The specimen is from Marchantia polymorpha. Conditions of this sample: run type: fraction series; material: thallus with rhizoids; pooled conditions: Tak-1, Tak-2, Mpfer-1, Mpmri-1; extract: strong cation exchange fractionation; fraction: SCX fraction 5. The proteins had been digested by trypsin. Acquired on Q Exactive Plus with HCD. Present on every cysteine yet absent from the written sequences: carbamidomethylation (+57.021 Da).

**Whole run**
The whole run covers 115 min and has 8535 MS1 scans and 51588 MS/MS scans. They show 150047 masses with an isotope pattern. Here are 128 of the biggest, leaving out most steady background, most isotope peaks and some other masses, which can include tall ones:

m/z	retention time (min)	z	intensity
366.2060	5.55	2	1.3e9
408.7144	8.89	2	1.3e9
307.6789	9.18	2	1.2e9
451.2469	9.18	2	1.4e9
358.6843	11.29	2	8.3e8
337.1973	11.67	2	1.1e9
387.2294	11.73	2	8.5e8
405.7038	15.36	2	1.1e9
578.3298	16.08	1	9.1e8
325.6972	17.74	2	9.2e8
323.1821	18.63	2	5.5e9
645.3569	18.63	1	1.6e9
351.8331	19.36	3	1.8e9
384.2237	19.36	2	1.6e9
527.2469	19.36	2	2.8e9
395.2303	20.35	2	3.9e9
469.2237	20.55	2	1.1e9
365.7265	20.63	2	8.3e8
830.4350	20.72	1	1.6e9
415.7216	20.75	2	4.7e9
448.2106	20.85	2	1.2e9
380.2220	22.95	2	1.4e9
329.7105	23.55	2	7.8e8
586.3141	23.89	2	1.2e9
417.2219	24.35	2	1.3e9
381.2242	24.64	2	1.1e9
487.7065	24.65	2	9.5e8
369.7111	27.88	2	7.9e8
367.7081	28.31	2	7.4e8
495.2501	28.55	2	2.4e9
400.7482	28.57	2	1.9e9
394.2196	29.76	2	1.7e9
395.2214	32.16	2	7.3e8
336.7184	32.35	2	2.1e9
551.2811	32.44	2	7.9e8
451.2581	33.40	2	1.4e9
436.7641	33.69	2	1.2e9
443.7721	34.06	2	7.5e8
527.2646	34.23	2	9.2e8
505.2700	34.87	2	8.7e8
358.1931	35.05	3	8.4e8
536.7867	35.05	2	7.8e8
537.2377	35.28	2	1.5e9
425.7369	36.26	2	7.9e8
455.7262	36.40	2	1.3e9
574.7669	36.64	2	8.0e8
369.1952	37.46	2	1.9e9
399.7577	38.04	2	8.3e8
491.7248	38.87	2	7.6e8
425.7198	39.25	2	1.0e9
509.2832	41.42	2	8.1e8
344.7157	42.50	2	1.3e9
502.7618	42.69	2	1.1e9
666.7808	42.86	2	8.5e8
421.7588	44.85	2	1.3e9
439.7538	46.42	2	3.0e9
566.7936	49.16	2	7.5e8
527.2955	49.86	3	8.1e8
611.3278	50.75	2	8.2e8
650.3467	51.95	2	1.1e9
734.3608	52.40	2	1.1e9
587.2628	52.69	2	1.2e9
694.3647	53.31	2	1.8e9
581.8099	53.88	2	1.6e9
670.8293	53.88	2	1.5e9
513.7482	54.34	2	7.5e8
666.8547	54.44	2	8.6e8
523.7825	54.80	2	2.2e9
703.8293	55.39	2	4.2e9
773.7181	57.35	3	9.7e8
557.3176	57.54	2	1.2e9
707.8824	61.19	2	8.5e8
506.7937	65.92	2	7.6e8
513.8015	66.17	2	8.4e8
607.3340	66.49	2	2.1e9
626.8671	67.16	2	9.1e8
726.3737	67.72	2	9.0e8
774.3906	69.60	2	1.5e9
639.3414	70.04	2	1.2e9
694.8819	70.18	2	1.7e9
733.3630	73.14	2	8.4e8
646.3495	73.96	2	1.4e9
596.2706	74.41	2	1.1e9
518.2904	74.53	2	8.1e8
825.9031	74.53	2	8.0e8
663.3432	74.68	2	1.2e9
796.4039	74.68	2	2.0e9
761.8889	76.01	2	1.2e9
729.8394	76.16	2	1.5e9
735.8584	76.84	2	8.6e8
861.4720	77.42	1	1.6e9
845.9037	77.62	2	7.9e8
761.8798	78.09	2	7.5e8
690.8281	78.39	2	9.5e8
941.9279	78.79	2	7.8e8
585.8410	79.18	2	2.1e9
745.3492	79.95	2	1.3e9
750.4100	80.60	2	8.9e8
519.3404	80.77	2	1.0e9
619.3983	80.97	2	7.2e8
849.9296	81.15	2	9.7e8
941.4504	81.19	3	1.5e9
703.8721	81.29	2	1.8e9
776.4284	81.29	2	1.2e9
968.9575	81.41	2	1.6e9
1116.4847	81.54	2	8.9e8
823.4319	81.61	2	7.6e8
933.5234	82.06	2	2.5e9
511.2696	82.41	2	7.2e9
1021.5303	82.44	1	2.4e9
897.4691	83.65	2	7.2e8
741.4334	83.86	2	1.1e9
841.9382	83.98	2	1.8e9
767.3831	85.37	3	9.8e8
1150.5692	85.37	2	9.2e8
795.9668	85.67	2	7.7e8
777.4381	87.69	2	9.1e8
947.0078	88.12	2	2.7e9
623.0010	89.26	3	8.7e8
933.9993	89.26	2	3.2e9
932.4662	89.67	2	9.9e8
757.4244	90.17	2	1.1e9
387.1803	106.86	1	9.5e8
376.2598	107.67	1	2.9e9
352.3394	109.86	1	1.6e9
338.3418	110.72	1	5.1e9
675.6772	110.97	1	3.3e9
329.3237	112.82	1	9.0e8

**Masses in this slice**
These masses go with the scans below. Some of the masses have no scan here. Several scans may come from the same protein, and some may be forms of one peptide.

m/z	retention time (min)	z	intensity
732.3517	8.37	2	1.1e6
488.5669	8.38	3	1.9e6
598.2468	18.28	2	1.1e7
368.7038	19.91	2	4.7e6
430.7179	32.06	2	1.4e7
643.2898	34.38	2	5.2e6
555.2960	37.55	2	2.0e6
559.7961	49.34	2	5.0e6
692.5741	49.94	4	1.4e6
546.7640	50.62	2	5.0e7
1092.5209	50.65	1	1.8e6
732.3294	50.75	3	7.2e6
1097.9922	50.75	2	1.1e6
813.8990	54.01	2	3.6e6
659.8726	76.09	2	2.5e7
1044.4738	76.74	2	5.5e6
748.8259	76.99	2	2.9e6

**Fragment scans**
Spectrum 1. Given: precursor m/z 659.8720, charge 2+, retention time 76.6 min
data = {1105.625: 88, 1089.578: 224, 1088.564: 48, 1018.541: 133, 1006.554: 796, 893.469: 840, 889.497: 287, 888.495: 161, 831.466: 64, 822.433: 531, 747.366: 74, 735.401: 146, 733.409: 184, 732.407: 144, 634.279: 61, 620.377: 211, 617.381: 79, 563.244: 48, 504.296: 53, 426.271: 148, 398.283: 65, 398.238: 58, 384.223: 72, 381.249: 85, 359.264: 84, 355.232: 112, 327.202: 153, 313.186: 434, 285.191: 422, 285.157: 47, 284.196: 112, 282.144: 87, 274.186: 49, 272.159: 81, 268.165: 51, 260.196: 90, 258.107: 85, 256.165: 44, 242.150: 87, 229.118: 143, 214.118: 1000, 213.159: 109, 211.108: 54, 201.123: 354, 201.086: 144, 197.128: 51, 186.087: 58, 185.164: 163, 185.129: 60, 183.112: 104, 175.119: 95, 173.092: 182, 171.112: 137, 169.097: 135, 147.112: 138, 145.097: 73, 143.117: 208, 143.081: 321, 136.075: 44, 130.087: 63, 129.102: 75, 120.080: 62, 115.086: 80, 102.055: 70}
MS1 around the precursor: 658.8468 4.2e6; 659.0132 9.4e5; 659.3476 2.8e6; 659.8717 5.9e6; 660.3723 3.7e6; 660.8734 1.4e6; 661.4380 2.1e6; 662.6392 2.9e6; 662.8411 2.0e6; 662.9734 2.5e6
Labelled peaks: 147.112 is y1; 260.196 is y2; 359.264 is y3; 620.377 is y6; 735.401 is y7; 822.433 is y8; 893.469 is y9; 1006.554 is y10; 1105.625 is y11; 143.081 is b2; 214.118 is b3; 313.186 is b4; 426.271 is b5; 129.102 is y1-H2O; 130.087 is y1-NH3; 115.086 is a2; 285.191 is a4; 143.117 is int AV-CO; 171.112 is int AV; 185.129 is int LA; 185.164 is int VL-CO; 213.159 is int VL; 242.150 is int AAV; 272.159 is int LAS; 284.196 is int AVL; 355.232 is int AAVL; 120.080 is imm(F)
Interpretation: AAAVLASDGGFVIK
Est. probability: 99%
Protein: HTH La-type RNA-binding domain-containing protein (Mp_1g04820, A0AAF6ALK2)
Likely also present: EVAEGVDIMVVR/2 at m/z 658.85, with 175.119 is y1; 229.118 is b2; 274.186 is y2; 504.296 is y4; 617.381 is y5; 732.407 is y6; 888.495 is y8

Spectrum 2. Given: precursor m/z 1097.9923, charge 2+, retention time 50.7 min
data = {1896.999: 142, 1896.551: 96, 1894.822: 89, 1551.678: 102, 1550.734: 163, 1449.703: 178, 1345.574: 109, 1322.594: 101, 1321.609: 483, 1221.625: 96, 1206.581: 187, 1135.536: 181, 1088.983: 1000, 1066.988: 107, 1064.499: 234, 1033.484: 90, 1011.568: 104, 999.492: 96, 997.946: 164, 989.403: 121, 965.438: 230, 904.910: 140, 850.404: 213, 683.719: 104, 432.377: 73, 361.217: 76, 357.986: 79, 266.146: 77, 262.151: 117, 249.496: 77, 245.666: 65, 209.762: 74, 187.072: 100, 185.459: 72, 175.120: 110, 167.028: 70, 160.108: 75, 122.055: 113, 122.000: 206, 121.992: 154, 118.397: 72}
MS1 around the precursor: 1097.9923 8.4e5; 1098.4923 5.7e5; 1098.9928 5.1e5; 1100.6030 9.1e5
Labelled peaks: 175.120 is y1; 262.151 is y2; 361.217 is y3; 850.404 is y7; 965.438 is y8; 1064.499 is y9; 1135.536 is y10; 1206.581 is y11; 1321.609 is y12; 1449.703 is y13; 1550.734 is y14; 904.910 is y16++; 997.946 is y18++; 1033.484 is y19++; 989.403 is b9; 1345.574 is b13; 1088.983 is precursor-H2O++; 187.072 is int GE
Interpretation: EAGEEETKDAAVDTEMQVSR
Est. probability: 99%
Protein: HTH La-type RNA-binding domain-containing protein (Mp_1g04820, A0AAF6ALK2)

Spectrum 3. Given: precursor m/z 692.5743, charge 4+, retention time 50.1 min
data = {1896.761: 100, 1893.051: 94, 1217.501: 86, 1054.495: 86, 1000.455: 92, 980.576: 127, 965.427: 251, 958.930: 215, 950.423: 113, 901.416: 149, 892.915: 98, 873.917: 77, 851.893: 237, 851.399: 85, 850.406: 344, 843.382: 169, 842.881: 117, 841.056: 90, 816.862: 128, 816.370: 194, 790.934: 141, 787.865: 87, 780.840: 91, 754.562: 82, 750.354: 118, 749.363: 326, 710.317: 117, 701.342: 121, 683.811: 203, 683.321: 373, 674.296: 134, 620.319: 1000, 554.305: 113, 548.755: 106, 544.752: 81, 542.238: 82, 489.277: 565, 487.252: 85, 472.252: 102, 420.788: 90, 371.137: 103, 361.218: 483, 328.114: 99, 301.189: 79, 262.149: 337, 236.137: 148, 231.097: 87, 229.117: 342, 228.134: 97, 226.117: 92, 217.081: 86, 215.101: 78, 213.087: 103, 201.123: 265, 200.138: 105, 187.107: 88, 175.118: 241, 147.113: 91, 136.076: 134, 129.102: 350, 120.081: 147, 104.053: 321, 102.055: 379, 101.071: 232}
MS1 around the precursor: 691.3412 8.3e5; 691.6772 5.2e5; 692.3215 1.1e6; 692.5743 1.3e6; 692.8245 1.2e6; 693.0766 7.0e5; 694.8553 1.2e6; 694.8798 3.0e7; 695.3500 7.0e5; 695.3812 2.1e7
Labelled peaks: 175.118 is y1; 262.149 is y2; 361.218 is y3; 489.277 is y4; 620.319 is y5; 749.363 is y6; 850.406 is y7; 965.427 is y8; 229.117 is b2; 701.342 is b6; 780.840 is b14++; 816.370 is b15++; 851.893 is b16++; 901.416 is b17++; 958.930 is b18++; 472.252 is y4-NH3; 236.137 is y4-H2O++; 842.881 is b16-H2O++; 843.382 is b16-NH3++; 892.915 is b17-NH3++; 950.423 is b18-NH3++; 1000.455 is b19-H2O++; 201.123 is a2; 187.107 is int VS; 200.138 is int QV-CO; 213.087 is int ET-H2O; 215.101 is int VD; 217.081 is int DT; 228.134 is int QV; 231.097 is int ET; 101.071 is imm(Q); 102.055 is imm(E); 104.053 is imm(M)
Interpretation: VETNKEAGEEETKDAAVDTEMQVSR isolated at M+1
Est. probability: 99%
Protein: HTH La-type RNA-binding domain-containing protein (Mp_1g04820, A0AAF6ALK2)

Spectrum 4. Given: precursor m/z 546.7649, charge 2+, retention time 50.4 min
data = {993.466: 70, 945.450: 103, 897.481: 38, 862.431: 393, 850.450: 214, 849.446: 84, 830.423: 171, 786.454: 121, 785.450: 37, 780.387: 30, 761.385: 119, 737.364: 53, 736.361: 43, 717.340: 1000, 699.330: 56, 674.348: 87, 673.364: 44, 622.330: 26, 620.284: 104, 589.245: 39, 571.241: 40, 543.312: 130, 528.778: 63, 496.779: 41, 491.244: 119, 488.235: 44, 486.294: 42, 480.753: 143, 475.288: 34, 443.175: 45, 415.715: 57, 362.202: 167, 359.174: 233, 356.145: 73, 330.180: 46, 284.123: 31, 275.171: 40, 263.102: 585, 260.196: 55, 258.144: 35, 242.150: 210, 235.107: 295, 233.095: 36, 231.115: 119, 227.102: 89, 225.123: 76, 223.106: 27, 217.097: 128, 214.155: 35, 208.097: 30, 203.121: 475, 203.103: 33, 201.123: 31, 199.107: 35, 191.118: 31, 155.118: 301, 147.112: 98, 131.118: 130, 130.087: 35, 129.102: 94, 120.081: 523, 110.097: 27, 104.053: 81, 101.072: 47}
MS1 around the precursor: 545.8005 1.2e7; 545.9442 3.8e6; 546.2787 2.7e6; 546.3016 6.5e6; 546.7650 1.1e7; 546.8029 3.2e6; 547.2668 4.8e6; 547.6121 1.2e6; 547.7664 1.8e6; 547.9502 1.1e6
Labelled peaks: 147.112 is y1; 275.171 is y2; 362.202 is y3; 491.244 is y4; 620.284 is y5; 717.340 is y6; 359.174 is y6++; 830.423 is y7; 415.715 is y7++; 945.450 is y8; 263.102 is b2; 129.102 is y1-H2O; 130.087 is y1-NH3; 258.144 is y2-NH3; 699.330 is y6-H2O; 235.107 is a2; 199.107 is int PE-CO; 227.102 is int PE; 356.145 is int PEE; 443.175 is int PEES; 101.072 is imm(Q); 120.081 is imm(F)
Interpretation: FDLPEESQK
Est. probability: 99%
Protein: HTH La-type RNA-binding domain-containing protein (Mp_1g04820, A0AAF6ALK2)

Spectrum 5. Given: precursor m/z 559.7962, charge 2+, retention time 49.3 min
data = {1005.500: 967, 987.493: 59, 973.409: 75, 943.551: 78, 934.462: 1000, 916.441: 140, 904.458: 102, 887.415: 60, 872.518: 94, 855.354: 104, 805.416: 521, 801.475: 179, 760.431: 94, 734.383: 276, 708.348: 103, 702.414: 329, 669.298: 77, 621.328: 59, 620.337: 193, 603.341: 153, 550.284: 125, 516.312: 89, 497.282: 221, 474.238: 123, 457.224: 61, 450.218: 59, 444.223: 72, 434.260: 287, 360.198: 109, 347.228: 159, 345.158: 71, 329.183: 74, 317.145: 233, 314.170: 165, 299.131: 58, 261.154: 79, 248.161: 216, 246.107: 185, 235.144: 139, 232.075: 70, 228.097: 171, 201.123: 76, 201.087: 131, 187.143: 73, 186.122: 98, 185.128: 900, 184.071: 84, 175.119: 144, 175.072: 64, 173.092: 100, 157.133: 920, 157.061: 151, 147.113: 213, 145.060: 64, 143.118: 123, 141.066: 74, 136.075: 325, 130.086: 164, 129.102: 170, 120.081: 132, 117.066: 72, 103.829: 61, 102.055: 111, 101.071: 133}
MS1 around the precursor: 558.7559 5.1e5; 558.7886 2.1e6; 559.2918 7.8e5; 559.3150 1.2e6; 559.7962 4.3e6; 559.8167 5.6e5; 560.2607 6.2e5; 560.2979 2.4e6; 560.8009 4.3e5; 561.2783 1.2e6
Labelled peaks: 147.113 is y1; 248.161 is y2; 347.228 is y3; 434.260 is y4; 620.337 is y5; 734.383 is y6; 805.416 is y7; 934.462 is y8; 1005.500 is y9; 185.128 is b2; 314.170 is b3; 129.102 is y1-H2O; 130.086 is y1-NH3; 916.441 is y8-H2O; 987.493 is y9-H2O; 157.133 is a2; 173.092 is int AE-CO; 201.087 is int AE; 201.123 is int VT; 102.055 is imm(E)
Interpretation: IAEANWSVTK
Est. probability: 99%
Protein: Intron-binding protein aquarius (AXG93_1952s1110, A0A176WNA2)

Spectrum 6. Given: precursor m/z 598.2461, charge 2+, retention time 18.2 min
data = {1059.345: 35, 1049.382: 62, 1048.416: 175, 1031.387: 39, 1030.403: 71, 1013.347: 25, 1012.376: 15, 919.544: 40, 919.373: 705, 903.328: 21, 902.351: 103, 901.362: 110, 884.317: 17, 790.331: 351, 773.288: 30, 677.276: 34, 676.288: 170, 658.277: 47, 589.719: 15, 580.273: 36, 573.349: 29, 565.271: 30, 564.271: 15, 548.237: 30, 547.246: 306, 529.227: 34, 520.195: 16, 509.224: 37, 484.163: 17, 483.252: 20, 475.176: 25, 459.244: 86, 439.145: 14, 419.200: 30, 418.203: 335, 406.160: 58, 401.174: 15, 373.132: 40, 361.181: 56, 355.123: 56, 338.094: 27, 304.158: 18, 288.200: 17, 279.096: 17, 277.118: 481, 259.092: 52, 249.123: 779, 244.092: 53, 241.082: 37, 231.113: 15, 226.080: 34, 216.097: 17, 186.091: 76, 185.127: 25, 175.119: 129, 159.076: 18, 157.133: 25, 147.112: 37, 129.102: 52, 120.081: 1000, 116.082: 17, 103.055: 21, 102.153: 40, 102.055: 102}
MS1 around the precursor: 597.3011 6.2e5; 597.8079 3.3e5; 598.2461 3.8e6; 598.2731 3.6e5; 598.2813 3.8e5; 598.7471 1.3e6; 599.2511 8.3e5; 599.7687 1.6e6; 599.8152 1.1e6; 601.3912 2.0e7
Labelled peaks: 175.119 is y1; 304.158 is y2; 361.181 is y3; 418.203 is y4; 547.246 is y5; 676.288 is y6; 790.331 is y7; 919.373 is y8; 1048.416 is y9; 277.118 is b2; 406.160 is b3; 401.174 is y4-NH3; 658.277 is y6-H2O; 901.362 is y8-H2O; 902.351 is y8-NH3; 1030.403 is y9-H2O; 1031.387 is y9-NH3; 249.123 is a2; 216.097 is int EN-CO; 226.080 is int EN-H2O; 241.082 is int EE-H2O; 244.092 is int EN; 259.092 is int EE; 355.123 is int EEN-H2O; 373.132 is int EEN; 102.055 is imm(E); 120.081 is imm(F)
Interpretation: FEENEEGGER
Est. probability: 99%
Protein: HTH La-type RNA-binding domain-containing protein (Mp_1g04820, A0AAF6ALK2)

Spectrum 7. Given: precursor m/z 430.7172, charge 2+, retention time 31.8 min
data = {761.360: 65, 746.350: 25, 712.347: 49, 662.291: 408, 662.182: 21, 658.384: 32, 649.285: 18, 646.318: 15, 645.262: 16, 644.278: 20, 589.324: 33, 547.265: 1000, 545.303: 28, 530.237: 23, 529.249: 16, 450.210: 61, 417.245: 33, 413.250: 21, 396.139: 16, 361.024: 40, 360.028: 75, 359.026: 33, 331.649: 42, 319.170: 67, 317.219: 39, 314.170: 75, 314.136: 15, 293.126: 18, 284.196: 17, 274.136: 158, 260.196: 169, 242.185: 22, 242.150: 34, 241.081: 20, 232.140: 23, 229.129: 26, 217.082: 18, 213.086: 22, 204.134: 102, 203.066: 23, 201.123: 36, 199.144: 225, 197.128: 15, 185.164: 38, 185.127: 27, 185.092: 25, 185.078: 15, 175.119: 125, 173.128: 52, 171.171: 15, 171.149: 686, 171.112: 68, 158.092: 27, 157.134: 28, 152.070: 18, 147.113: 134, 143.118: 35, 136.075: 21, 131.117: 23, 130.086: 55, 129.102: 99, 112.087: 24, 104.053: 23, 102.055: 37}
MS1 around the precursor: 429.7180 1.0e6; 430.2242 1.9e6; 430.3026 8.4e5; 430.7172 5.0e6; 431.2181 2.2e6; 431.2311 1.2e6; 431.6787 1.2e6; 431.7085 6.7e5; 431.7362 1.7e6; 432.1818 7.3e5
Labelled peaks: 175.119 is y1; 232.140 is y2; 319.170 is y3; 450.210 is y4; 547.265 is y5; 274.136 is y5++; 662.291 is y6; 331.649 is y6++; 761.360 is y7; 199.144 is b2; 314.170 is b3; 158.092 is y1-NH3; 529.249 is y5-H2O; 530.237 is y5-NH3; 644.278 is y6-H2O; 645.262 is y6-NH3; 171.149 is a2; 185.092 is int DP-CO; 213.086 is int DP; 104.053 is imm(M); 112.087 is imm(R-NH3)
Interpretation: VVDPMSGR
Est. probability: 99%
Protein: Aldose 1-epimerase (AXG93_1921s1100, A0A176WMQ1)

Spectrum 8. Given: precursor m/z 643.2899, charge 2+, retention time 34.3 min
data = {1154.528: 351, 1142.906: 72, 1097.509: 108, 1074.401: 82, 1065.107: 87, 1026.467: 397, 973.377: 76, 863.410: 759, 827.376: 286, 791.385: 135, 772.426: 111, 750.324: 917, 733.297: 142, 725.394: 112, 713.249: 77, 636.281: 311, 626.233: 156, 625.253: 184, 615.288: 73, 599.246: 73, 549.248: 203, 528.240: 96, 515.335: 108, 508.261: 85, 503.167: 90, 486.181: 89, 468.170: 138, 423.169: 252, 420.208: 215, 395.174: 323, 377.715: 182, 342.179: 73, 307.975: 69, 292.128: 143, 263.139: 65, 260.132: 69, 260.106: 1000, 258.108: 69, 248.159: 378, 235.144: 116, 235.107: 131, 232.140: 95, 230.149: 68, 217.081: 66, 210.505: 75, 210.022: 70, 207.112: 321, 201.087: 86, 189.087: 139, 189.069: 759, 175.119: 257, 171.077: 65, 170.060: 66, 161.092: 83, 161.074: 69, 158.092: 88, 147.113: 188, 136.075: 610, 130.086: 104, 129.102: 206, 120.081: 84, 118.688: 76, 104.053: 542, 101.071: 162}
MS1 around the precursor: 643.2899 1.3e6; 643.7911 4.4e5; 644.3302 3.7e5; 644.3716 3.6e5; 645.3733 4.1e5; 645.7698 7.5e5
Labelled peaks: 147.113 is y1; 248.159 is y2; 420.208 is y4; 549.248 is y5; 636.281 is y6; 750.324 is y7; 863.410 is y8; 1026.467 is y9; 1097.509 is y10; 1154.528 is y11; 189.069 is b2; 260.106 is b3; 423.169 is b4; 129.102 is y1-H2O; 130.086 is y1-NH3; 230.149 is y2-H2O; 733.297 is y7-NH3; 161.074 is a2; 395.174 is a4; 189.087 is int SE-CO; 207.112 is int AY-CO; 217.081 is int SE; 235.107 is int AY; 292.128 is int GAY; 104.053 is imm(M); 136.075 is imm(Y)
Interpretation: MGAYINSEGDTK
Est. probability: 99%
Protein: Intron-binding protein aquarius (AXG93_1952s1110, A0A176WNA2)

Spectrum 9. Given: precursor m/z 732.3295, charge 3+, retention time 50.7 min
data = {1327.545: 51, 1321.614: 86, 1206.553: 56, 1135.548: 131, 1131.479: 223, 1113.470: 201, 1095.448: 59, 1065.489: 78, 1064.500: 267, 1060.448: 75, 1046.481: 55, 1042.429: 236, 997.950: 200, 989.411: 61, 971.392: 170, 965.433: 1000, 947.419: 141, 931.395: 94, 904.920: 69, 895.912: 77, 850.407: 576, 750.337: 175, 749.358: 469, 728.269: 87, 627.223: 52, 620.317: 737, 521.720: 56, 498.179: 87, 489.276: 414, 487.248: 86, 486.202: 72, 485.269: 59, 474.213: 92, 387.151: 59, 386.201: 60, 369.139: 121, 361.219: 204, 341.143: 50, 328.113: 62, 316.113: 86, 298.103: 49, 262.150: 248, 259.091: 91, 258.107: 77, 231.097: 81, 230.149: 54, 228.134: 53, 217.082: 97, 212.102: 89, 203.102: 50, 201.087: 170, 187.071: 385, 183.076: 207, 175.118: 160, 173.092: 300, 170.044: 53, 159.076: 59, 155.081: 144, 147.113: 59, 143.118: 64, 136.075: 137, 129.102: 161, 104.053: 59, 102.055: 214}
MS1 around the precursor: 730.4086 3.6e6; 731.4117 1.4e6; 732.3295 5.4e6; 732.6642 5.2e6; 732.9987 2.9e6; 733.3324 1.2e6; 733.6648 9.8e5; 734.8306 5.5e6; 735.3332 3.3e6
Same neutral mass as scan 2, in a different charge state and at about the same time. The peaks in common include scan 2's y3, y7, y8, y9, y10, y12, y16++ and y18++.
Labelled peaks: 175.118 is y1; 262.150 is y2; 361.219 is y3; 489.276 is y4; 620.317 is y5; 749.358 is y6; 850.407 is y7; 965.433 is y8; 1064.500 is y9; 1135.548 is y10; 1321.614 is y12; 904.920 is y16++; 997.950 is y18++; 201.087 is b2; 258.107 is b3; 387.151 is b4; 989.411 is b9; 1060.448 is b10; 1131.479 is b11; 947.419 is y8-H2O; 474.213 is y8-H2O++; 1046.481 is y9-H2O; 895.912 is y16-H2O++; 183.076 is b2-H2O; 369.139 is b4-H2O; 498.179 is b5-H2O; 627.223 is b6-H2O; 728.269 is b7-H2O; 971.392 is b9-H2O; 486.202 is b9-H2O++; 1042.429 is b10-H2O; 521.720 is b10-H2O++; 1113.470 is b11-H2O; 102.055 is a1; 173.092 is a2; 159.076 is int GE-CO; 187.071 is int GE; 203.102 is int ET-CO; 217.082 is int DT; 228.134 is int QV; 230.149 is int TK; 231.097 is int ET; 259.091 is int EE; 298.103 is int GEE-H2O; 316.113 is int GEE; 386.201 is int KDAA; 104.053 is imm(M)
Interpretation: EAGEEETKDAAVDTEMQVSR
Est. probability: 99%
Protein: HTH La-type RNA-binding domain-containing protein (Mp_1g04820, A0AAF6ALK2)

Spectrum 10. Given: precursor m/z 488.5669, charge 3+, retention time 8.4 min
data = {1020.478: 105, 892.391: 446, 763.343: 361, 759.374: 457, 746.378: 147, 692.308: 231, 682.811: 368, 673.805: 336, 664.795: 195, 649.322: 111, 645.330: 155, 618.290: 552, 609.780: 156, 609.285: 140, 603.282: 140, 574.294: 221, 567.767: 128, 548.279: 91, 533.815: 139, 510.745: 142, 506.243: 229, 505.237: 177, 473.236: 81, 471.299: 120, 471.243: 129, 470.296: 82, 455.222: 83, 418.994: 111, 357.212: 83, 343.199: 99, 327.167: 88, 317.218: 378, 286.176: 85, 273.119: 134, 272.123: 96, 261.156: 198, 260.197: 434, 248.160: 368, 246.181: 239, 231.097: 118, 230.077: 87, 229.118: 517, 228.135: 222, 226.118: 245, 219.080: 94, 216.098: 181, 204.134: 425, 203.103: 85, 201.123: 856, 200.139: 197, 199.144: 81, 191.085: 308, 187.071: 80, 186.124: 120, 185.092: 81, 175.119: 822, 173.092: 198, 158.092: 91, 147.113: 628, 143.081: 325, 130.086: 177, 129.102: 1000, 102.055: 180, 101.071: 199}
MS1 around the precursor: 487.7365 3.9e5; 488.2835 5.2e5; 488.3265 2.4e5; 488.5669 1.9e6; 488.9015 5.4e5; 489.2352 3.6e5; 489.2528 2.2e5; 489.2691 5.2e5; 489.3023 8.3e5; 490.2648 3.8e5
Labelled peaks: 147.113 is y1; 248.160 is y2; 506.243 is y4; 692.308 is y6; 763.343 is y7; 892.391 is y8; 1020.478 is y9; 510.745 is y9++; 567.767 is y10++; 618.290 is y11++; 682.811 is y12++; 229.118 is b2; 129.102 is y1-H2O; 130.086 is y1-NH3; 609.285 is y11-H2O++; 609.780 is y11-NH3++; 673.805 is y12-H2O++; 201.123 is a2; 473.236 is int ETNK; 102.055 is imm(E)
Interpretation: VETNKEAGEEETK
Est. probability: 99%
Protein: HTH La-type RNA-binding domain-containing protein (Mp_1g04820, A0AAF6ALK2)

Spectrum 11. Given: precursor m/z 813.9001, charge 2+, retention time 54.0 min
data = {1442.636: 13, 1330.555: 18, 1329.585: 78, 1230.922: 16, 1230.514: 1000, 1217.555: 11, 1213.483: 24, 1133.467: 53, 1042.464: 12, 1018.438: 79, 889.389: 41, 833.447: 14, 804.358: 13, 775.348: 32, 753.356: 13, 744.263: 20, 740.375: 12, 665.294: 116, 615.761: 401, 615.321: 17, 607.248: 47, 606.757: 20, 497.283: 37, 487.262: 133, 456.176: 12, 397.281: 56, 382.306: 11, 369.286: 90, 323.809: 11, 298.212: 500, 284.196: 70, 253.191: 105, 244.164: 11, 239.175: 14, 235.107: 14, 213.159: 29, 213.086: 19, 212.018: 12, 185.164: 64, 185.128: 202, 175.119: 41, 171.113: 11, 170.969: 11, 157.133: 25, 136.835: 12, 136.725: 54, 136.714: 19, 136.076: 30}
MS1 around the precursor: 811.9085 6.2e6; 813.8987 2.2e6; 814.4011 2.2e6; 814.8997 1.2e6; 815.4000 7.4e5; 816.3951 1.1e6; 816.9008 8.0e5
Labelled peaks: 175.119 is y1; 487.262 is y4; 615.321 is y5; 775.348 is y6; 889.389 is y7; 1018.438 is y8; 1133.467 is y9; 1230.514 is y10; 615.761 is y10++; 1329.585 is y11; 665.294 is y11++; 185.128 is b2; 298.212 is b3; 397.281 is b4; 1213.483 is y10-NH3; 606.757 is y10-H2O++; 607.248 is y10-NH3++; 157.133 is a2; 369.286 is a4; 185.164 is int IV-CO; 213.086 is int PD; 213.159 is int IV; 284.196 is int AIV; 744.263 is int PDENCQ
Interpretation: LAIVPDENCQPSQR
Est. probability: 99%
Protein: Intron-binding protein aquarius (AXG93_1952s1110, A0A176WNA2)

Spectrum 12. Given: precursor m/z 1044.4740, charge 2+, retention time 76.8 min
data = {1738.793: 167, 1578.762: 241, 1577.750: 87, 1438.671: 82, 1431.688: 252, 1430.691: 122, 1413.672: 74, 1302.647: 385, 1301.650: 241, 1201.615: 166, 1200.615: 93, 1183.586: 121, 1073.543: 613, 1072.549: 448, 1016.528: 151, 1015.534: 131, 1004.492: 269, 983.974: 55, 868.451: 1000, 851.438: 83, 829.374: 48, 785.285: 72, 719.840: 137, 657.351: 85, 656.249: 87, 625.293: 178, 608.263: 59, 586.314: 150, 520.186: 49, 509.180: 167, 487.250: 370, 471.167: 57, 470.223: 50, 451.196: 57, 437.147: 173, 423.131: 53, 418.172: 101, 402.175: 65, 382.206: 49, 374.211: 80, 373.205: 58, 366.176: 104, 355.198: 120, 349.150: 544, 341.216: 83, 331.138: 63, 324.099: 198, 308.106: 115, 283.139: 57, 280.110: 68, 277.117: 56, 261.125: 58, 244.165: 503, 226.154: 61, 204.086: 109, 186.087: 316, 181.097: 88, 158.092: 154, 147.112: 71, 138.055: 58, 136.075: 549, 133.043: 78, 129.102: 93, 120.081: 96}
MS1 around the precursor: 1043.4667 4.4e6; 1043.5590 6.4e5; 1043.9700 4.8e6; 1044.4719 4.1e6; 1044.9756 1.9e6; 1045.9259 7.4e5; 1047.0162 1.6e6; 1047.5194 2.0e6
Labelled peaks: 147.112 is y1; 244.165 is y2; 373.205 is y3; 487.250 is y4; 586.314 is y5; 657.351 is y6; 868.451 is y8; 1015.534 is y9; 1072.549 is y10; 1200.615 is y11; 1301.650 is y12; 1430.691 is y13; 1577.750 is y14; 186.087 is b2; 349.150 is b3; 509.180 is b4; 656.249 is b5; 785.285 is b6; 129.102 is y1-H2O; 226.154 is y2-H2O; 355.198 is y3-H2O; 470.223 is y4-NH3; 851.438 is y8-NH3; 1183.586 is y11-NH3; 1413.672 is y13-NH3; 331.138 is b3-H2O; 158.092 is a2; 277.117 is int FE; 280.110 is int CF-CO; 283.139 is int PNA; 308.106 is int CF; 324.099 is int YC; 382.206 is int PNAV; 437.147 is int CFE; 471.167 is int YCF; 625.293 is int PNAVNE; 120.081 is imm(F); 133.043 is imm(C(cam)); 136.075 is imm(Y); 1073.543 is y10 M+1; 1201.615 is y11 M+1; 1302.647 is y12 M+1; 1431.688 is y13 M+1; 1578.762 is y14 M+1
Interpretation: NAYCFETQGFPNAVNEPK isolated at M+2
Est. probability: 99%
Protein: Aldose 1-epimerase (AXG93_1921s1100, A0A176WMQ1)

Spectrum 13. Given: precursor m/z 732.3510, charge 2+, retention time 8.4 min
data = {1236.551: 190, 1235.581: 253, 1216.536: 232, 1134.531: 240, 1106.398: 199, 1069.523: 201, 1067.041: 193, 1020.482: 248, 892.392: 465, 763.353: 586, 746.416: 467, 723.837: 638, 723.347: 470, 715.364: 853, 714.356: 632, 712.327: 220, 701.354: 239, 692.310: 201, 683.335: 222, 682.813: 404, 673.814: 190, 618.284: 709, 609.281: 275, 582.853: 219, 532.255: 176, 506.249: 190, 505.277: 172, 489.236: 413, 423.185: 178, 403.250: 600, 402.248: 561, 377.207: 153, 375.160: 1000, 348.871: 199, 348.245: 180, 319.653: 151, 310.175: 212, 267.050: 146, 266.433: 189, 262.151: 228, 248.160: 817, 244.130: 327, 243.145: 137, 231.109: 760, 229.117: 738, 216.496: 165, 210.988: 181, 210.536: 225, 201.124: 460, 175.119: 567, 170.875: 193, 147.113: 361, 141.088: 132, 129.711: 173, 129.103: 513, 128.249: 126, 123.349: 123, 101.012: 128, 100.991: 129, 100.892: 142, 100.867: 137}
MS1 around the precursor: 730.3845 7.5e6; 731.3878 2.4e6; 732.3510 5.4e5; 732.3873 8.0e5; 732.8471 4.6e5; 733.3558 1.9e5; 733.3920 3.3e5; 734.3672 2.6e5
The same neutral mass as scan 10, in a different charge state and at about the same time. Recurring here: that scan's y2, y4, y6, y7, y8, y9, y11++ and y12++.
Labelled peaks: 147.113 is y1; 248.160 is y2; 377.207 is y3; 506.249 is y4; 692.310 is y6; 763.353 is y7; 892.392 is y8; 1020.482 is y9; 1134.531 is y10; 1235.581 is y11; 618.284 is y11++; 682.813 is y12++; 229.117 is b2; 701.354 is b6; 1216.536 is b11; 129.103 is y1-H2O; 609.281 is y11-H2O++; 673.814 is y12-H2O++; 683.335 is b6-H2O; 201.124 is a2; 723.347 is precursor-H2O++; 723.837 is precursor-NH3++; 243.145 is int NK
Interpretation: VETNKEAGEEETK
Est. probability: 90%
Protein: HTH La-type RNA-binding domain-containing protein (Mp_1g04820, A0AAF6ALK2)

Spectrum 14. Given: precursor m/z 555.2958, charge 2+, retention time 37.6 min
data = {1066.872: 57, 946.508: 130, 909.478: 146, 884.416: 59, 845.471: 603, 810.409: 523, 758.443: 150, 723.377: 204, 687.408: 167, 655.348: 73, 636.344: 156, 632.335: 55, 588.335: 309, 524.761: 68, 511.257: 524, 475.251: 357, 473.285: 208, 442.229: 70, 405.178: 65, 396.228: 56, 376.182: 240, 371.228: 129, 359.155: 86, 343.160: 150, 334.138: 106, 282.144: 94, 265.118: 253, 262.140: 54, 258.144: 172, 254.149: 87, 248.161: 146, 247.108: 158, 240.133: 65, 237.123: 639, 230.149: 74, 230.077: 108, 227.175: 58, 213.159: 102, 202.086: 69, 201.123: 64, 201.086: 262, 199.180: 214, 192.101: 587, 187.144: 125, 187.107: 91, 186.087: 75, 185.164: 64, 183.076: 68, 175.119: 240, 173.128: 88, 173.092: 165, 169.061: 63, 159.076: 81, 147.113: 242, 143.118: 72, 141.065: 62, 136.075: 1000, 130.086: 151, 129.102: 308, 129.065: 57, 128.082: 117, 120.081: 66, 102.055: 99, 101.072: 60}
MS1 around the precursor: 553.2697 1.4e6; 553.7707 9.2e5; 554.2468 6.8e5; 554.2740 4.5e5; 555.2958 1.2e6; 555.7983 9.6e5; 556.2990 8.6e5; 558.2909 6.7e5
Labelled peaks: 147.113 is y1; 262.140 is y2; 376.182 is y3; 475.251 is y4; 588.335 is y5; 687.408 is y6; 758.443 is y7; 845.471 is y8; 265.118 is b2; 129.102 is y1-H2O; 130.086 is y1-NH3; 359.155 is y3-NH3; 247.108 is b2-H2O; 334.138 is b3-H2O; 405.178 is b4-H2O; 237.123 is a2; 141.065 is int SA-H2O; 159.076 is int SA; 185.164 is int VI-CO; 213.159 is int VI; 230.077 is int ND; 240.133 is int SAV-H2O; 258.144 is int SAV; 371.228 is int SAVI; 442.229 is int IVND; 136.075 is imm(Y)
Interpretation: YTSAVIVNDK
Est. probability: 99%
Protein: Carbonic anhydrase (MARPO_0012s0071, A0A2R6XJ22)
Likely also present: EAVSSYGIQR/2 at m/z 555.28, with 175.119 is y1; 201.086 is b2; 473.285 is y4; 636.344 is y5; 723.377 is y6; 810.409 is y7; 909.478 is y8

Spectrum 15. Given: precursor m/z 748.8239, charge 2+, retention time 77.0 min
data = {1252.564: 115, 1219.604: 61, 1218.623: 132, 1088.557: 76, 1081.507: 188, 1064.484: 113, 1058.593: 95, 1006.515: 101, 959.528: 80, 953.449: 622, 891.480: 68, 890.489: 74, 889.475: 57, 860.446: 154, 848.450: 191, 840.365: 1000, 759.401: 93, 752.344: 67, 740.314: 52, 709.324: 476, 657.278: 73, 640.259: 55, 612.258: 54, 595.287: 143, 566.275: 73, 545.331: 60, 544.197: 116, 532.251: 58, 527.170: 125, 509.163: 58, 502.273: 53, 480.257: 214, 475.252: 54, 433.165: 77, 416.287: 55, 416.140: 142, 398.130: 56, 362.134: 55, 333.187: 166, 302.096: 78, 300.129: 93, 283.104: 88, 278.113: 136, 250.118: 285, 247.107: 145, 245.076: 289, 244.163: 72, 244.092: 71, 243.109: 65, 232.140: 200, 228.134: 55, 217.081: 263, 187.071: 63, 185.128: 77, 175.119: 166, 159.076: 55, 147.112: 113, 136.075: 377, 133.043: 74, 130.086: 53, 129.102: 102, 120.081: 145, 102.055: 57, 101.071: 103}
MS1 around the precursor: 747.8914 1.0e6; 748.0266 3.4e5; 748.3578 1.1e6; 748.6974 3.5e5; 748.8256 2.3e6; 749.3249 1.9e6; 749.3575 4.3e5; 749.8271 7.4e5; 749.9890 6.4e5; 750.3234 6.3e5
Labelled peaks: 175.119 is y1; 232.140 is y2; 333.187 is y3; 480.257 is y4; 595.287 is y5; 709.324 is y6; 840.365 is y7; 953.449 is y8; 1081.507 is y9; 1252.564 is y11; 245.076 is b2; 302.096 is b3; 416.140 is b4; 544.197 is b5; 657.278 is b6; 1064.484 is y9-NH3; 532.251 is y9-H2O++; 398.130 is b4-H2O; 527.170 is b5-NH3; 640.259 is b6-NH3; 217.081 is a2; 740.314 is precursor-NH3++; 159.076 is int TG; 187.071 is int EG; 243.109 is int NQ; 300.129 is int GNQ; 101.071 is imm(Q); 102.055 is imm(E); 120.081 is imm(F)
Interpretation: DEGNQLMNDFTGR
Est. probability: 99%
Protein: Intron-binding protein aquarius (AXG93_1952s1110, A0A176WNA2)

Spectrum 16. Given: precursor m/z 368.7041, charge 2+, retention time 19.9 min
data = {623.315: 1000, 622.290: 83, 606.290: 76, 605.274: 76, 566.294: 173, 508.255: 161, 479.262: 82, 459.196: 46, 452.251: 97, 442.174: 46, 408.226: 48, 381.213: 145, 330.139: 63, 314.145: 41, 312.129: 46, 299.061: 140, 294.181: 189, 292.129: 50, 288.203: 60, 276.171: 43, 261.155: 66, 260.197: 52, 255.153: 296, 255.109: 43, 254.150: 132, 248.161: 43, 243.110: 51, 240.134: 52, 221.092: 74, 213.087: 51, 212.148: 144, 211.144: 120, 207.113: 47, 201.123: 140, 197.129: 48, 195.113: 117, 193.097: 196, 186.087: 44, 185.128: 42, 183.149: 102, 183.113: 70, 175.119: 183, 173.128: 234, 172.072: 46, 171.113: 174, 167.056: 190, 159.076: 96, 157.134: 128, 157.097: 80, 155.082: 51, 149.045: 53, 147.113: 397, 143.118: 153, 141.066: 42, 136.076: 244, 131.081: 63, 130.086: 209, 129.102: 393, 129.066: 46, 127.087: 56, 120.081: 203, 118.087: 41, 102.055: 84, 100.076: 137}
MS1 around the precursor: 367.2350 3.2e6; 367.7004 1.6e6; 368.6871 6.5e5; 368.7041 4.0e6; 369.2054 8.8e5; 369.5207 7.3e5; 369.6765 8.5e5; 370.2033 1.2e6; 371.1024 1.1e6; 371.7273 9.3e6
Labelled peaks: 147.113 is y1; 294.181 is y2; 381.213 is y3; 452.251 is y4; 566.294 is y5; 623.315 is y6; 171.113 is b2; 129.102 is y1-H2O; 130.086 is y1-NH3; 276.171 is y2-H2O; 606.290 is y6-NH3; 143.118 is a2; 243.110 is int GNA; 330.139 is int GNAS; 120.081 is imm(F)
Interpretation: IGNASFK
Est. probability: 99%
Protein: Aldose 1-epimerase (AXG93_1921s1100, A0A176WMQ1)

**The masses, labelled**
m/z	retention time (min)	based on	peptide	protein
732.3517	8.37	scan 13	VETNKEAGEEETK	HTH La-type RNA-binding domain-containing protein (A0AAF6ALK2)
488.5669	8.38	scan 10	VETNKEAGEEETK	HTH La-type RNA-binding domain-containing protein (A0AAF6ALK2)
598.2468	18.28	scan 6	FEENEEGGER	HTH La-type RNA-binding domain-containing protein (A0AAF6ALK2)
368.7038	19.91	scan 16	IGNASFK	Aldose 1-epimerase (A0A176WMQ1)
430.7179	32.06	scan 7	VVDPMSGR	Aldose 1-epimerase (A0A176WMQ1)
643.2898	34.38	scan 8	MGAYINSEGDTK	Intron-binding protein aquarius (A0A176WNA2)
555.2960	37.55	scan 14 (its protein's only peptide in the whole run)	YTSAVIVNDK	Carbonic anhydrase (A0A2R6XJ22) (rests on one peptide)
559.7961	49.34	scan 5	IAEANWSVTK	Intron-binding protein aquarius (A0A176WNA2)
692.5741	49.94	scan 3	VETNKEAGEEETKDAAVDTEMQVSR isolated at M+1	HTH La-type RNA-binding domain-containing protein (A0AAF6ALK2)
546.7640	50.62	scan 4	FDLPEESQK	HTH La-type RNA-binding domain-containing protein (A0AAF6ALK2)
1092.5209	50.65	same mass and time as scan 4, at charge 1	FDLPEESQK	HTH La-type RNA-binding domain-containing protein (A0AAF6ALK2)
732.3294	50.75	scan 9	EAGEEETKDAAVDTEMQVSR	HTH La-type RNA-binding domain-containing protein (A0AAF6ALK2)
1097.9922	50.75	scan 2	EAGEEETKDAAVDTEMQVSR	HTH La-type RNA-binding domain-containing protein (A0AAF6ALK2)
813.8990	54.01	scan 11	LAIVPDENCQPSQR	Intron-binding protein aquarius (A0A176WNA2)
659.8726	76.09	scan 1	AAAVLASDGGFVIK	HTH La-type RNA-binding domain-containing protein (A0AAF6ALK2)
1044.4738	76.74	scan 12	NAYCFETQGFPNAVNEPK isolated at M+2	Aldose 1-epimerase (A0A176WMQ1)
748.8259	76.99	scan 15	DEGNQLMNDFTGR	Intron-binding protein aquarius (A0A176WNA2)

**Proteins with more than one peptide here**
- Scans 1, 2, 3, 4, 6, 9, 10 and 13: 6 peptides of HTH La-type RNA-binding domain-containing protein (Mp_1g04820, A0AAF6ALK2). These scans cover residues 251-275, 304-312, 315-328 and 407-416 of its 422 residues.
- Scans 5, 8, 11 and 15: 4 peptides of Intron-binding protein aquarius (AXG93_1952s1110, A0A176WNA2). These scans cover residues 60-69, 608-619, 720-732 and 1466-1479 of its 1709 residues.
- Scans 7, 12 and 16: 3 peptides of Aldose 1-epimerase (AXG93_1921s1100, A0A176WMQ1). These scans cover residues 286-292, 476-483 and 516-533 of its 556 residues.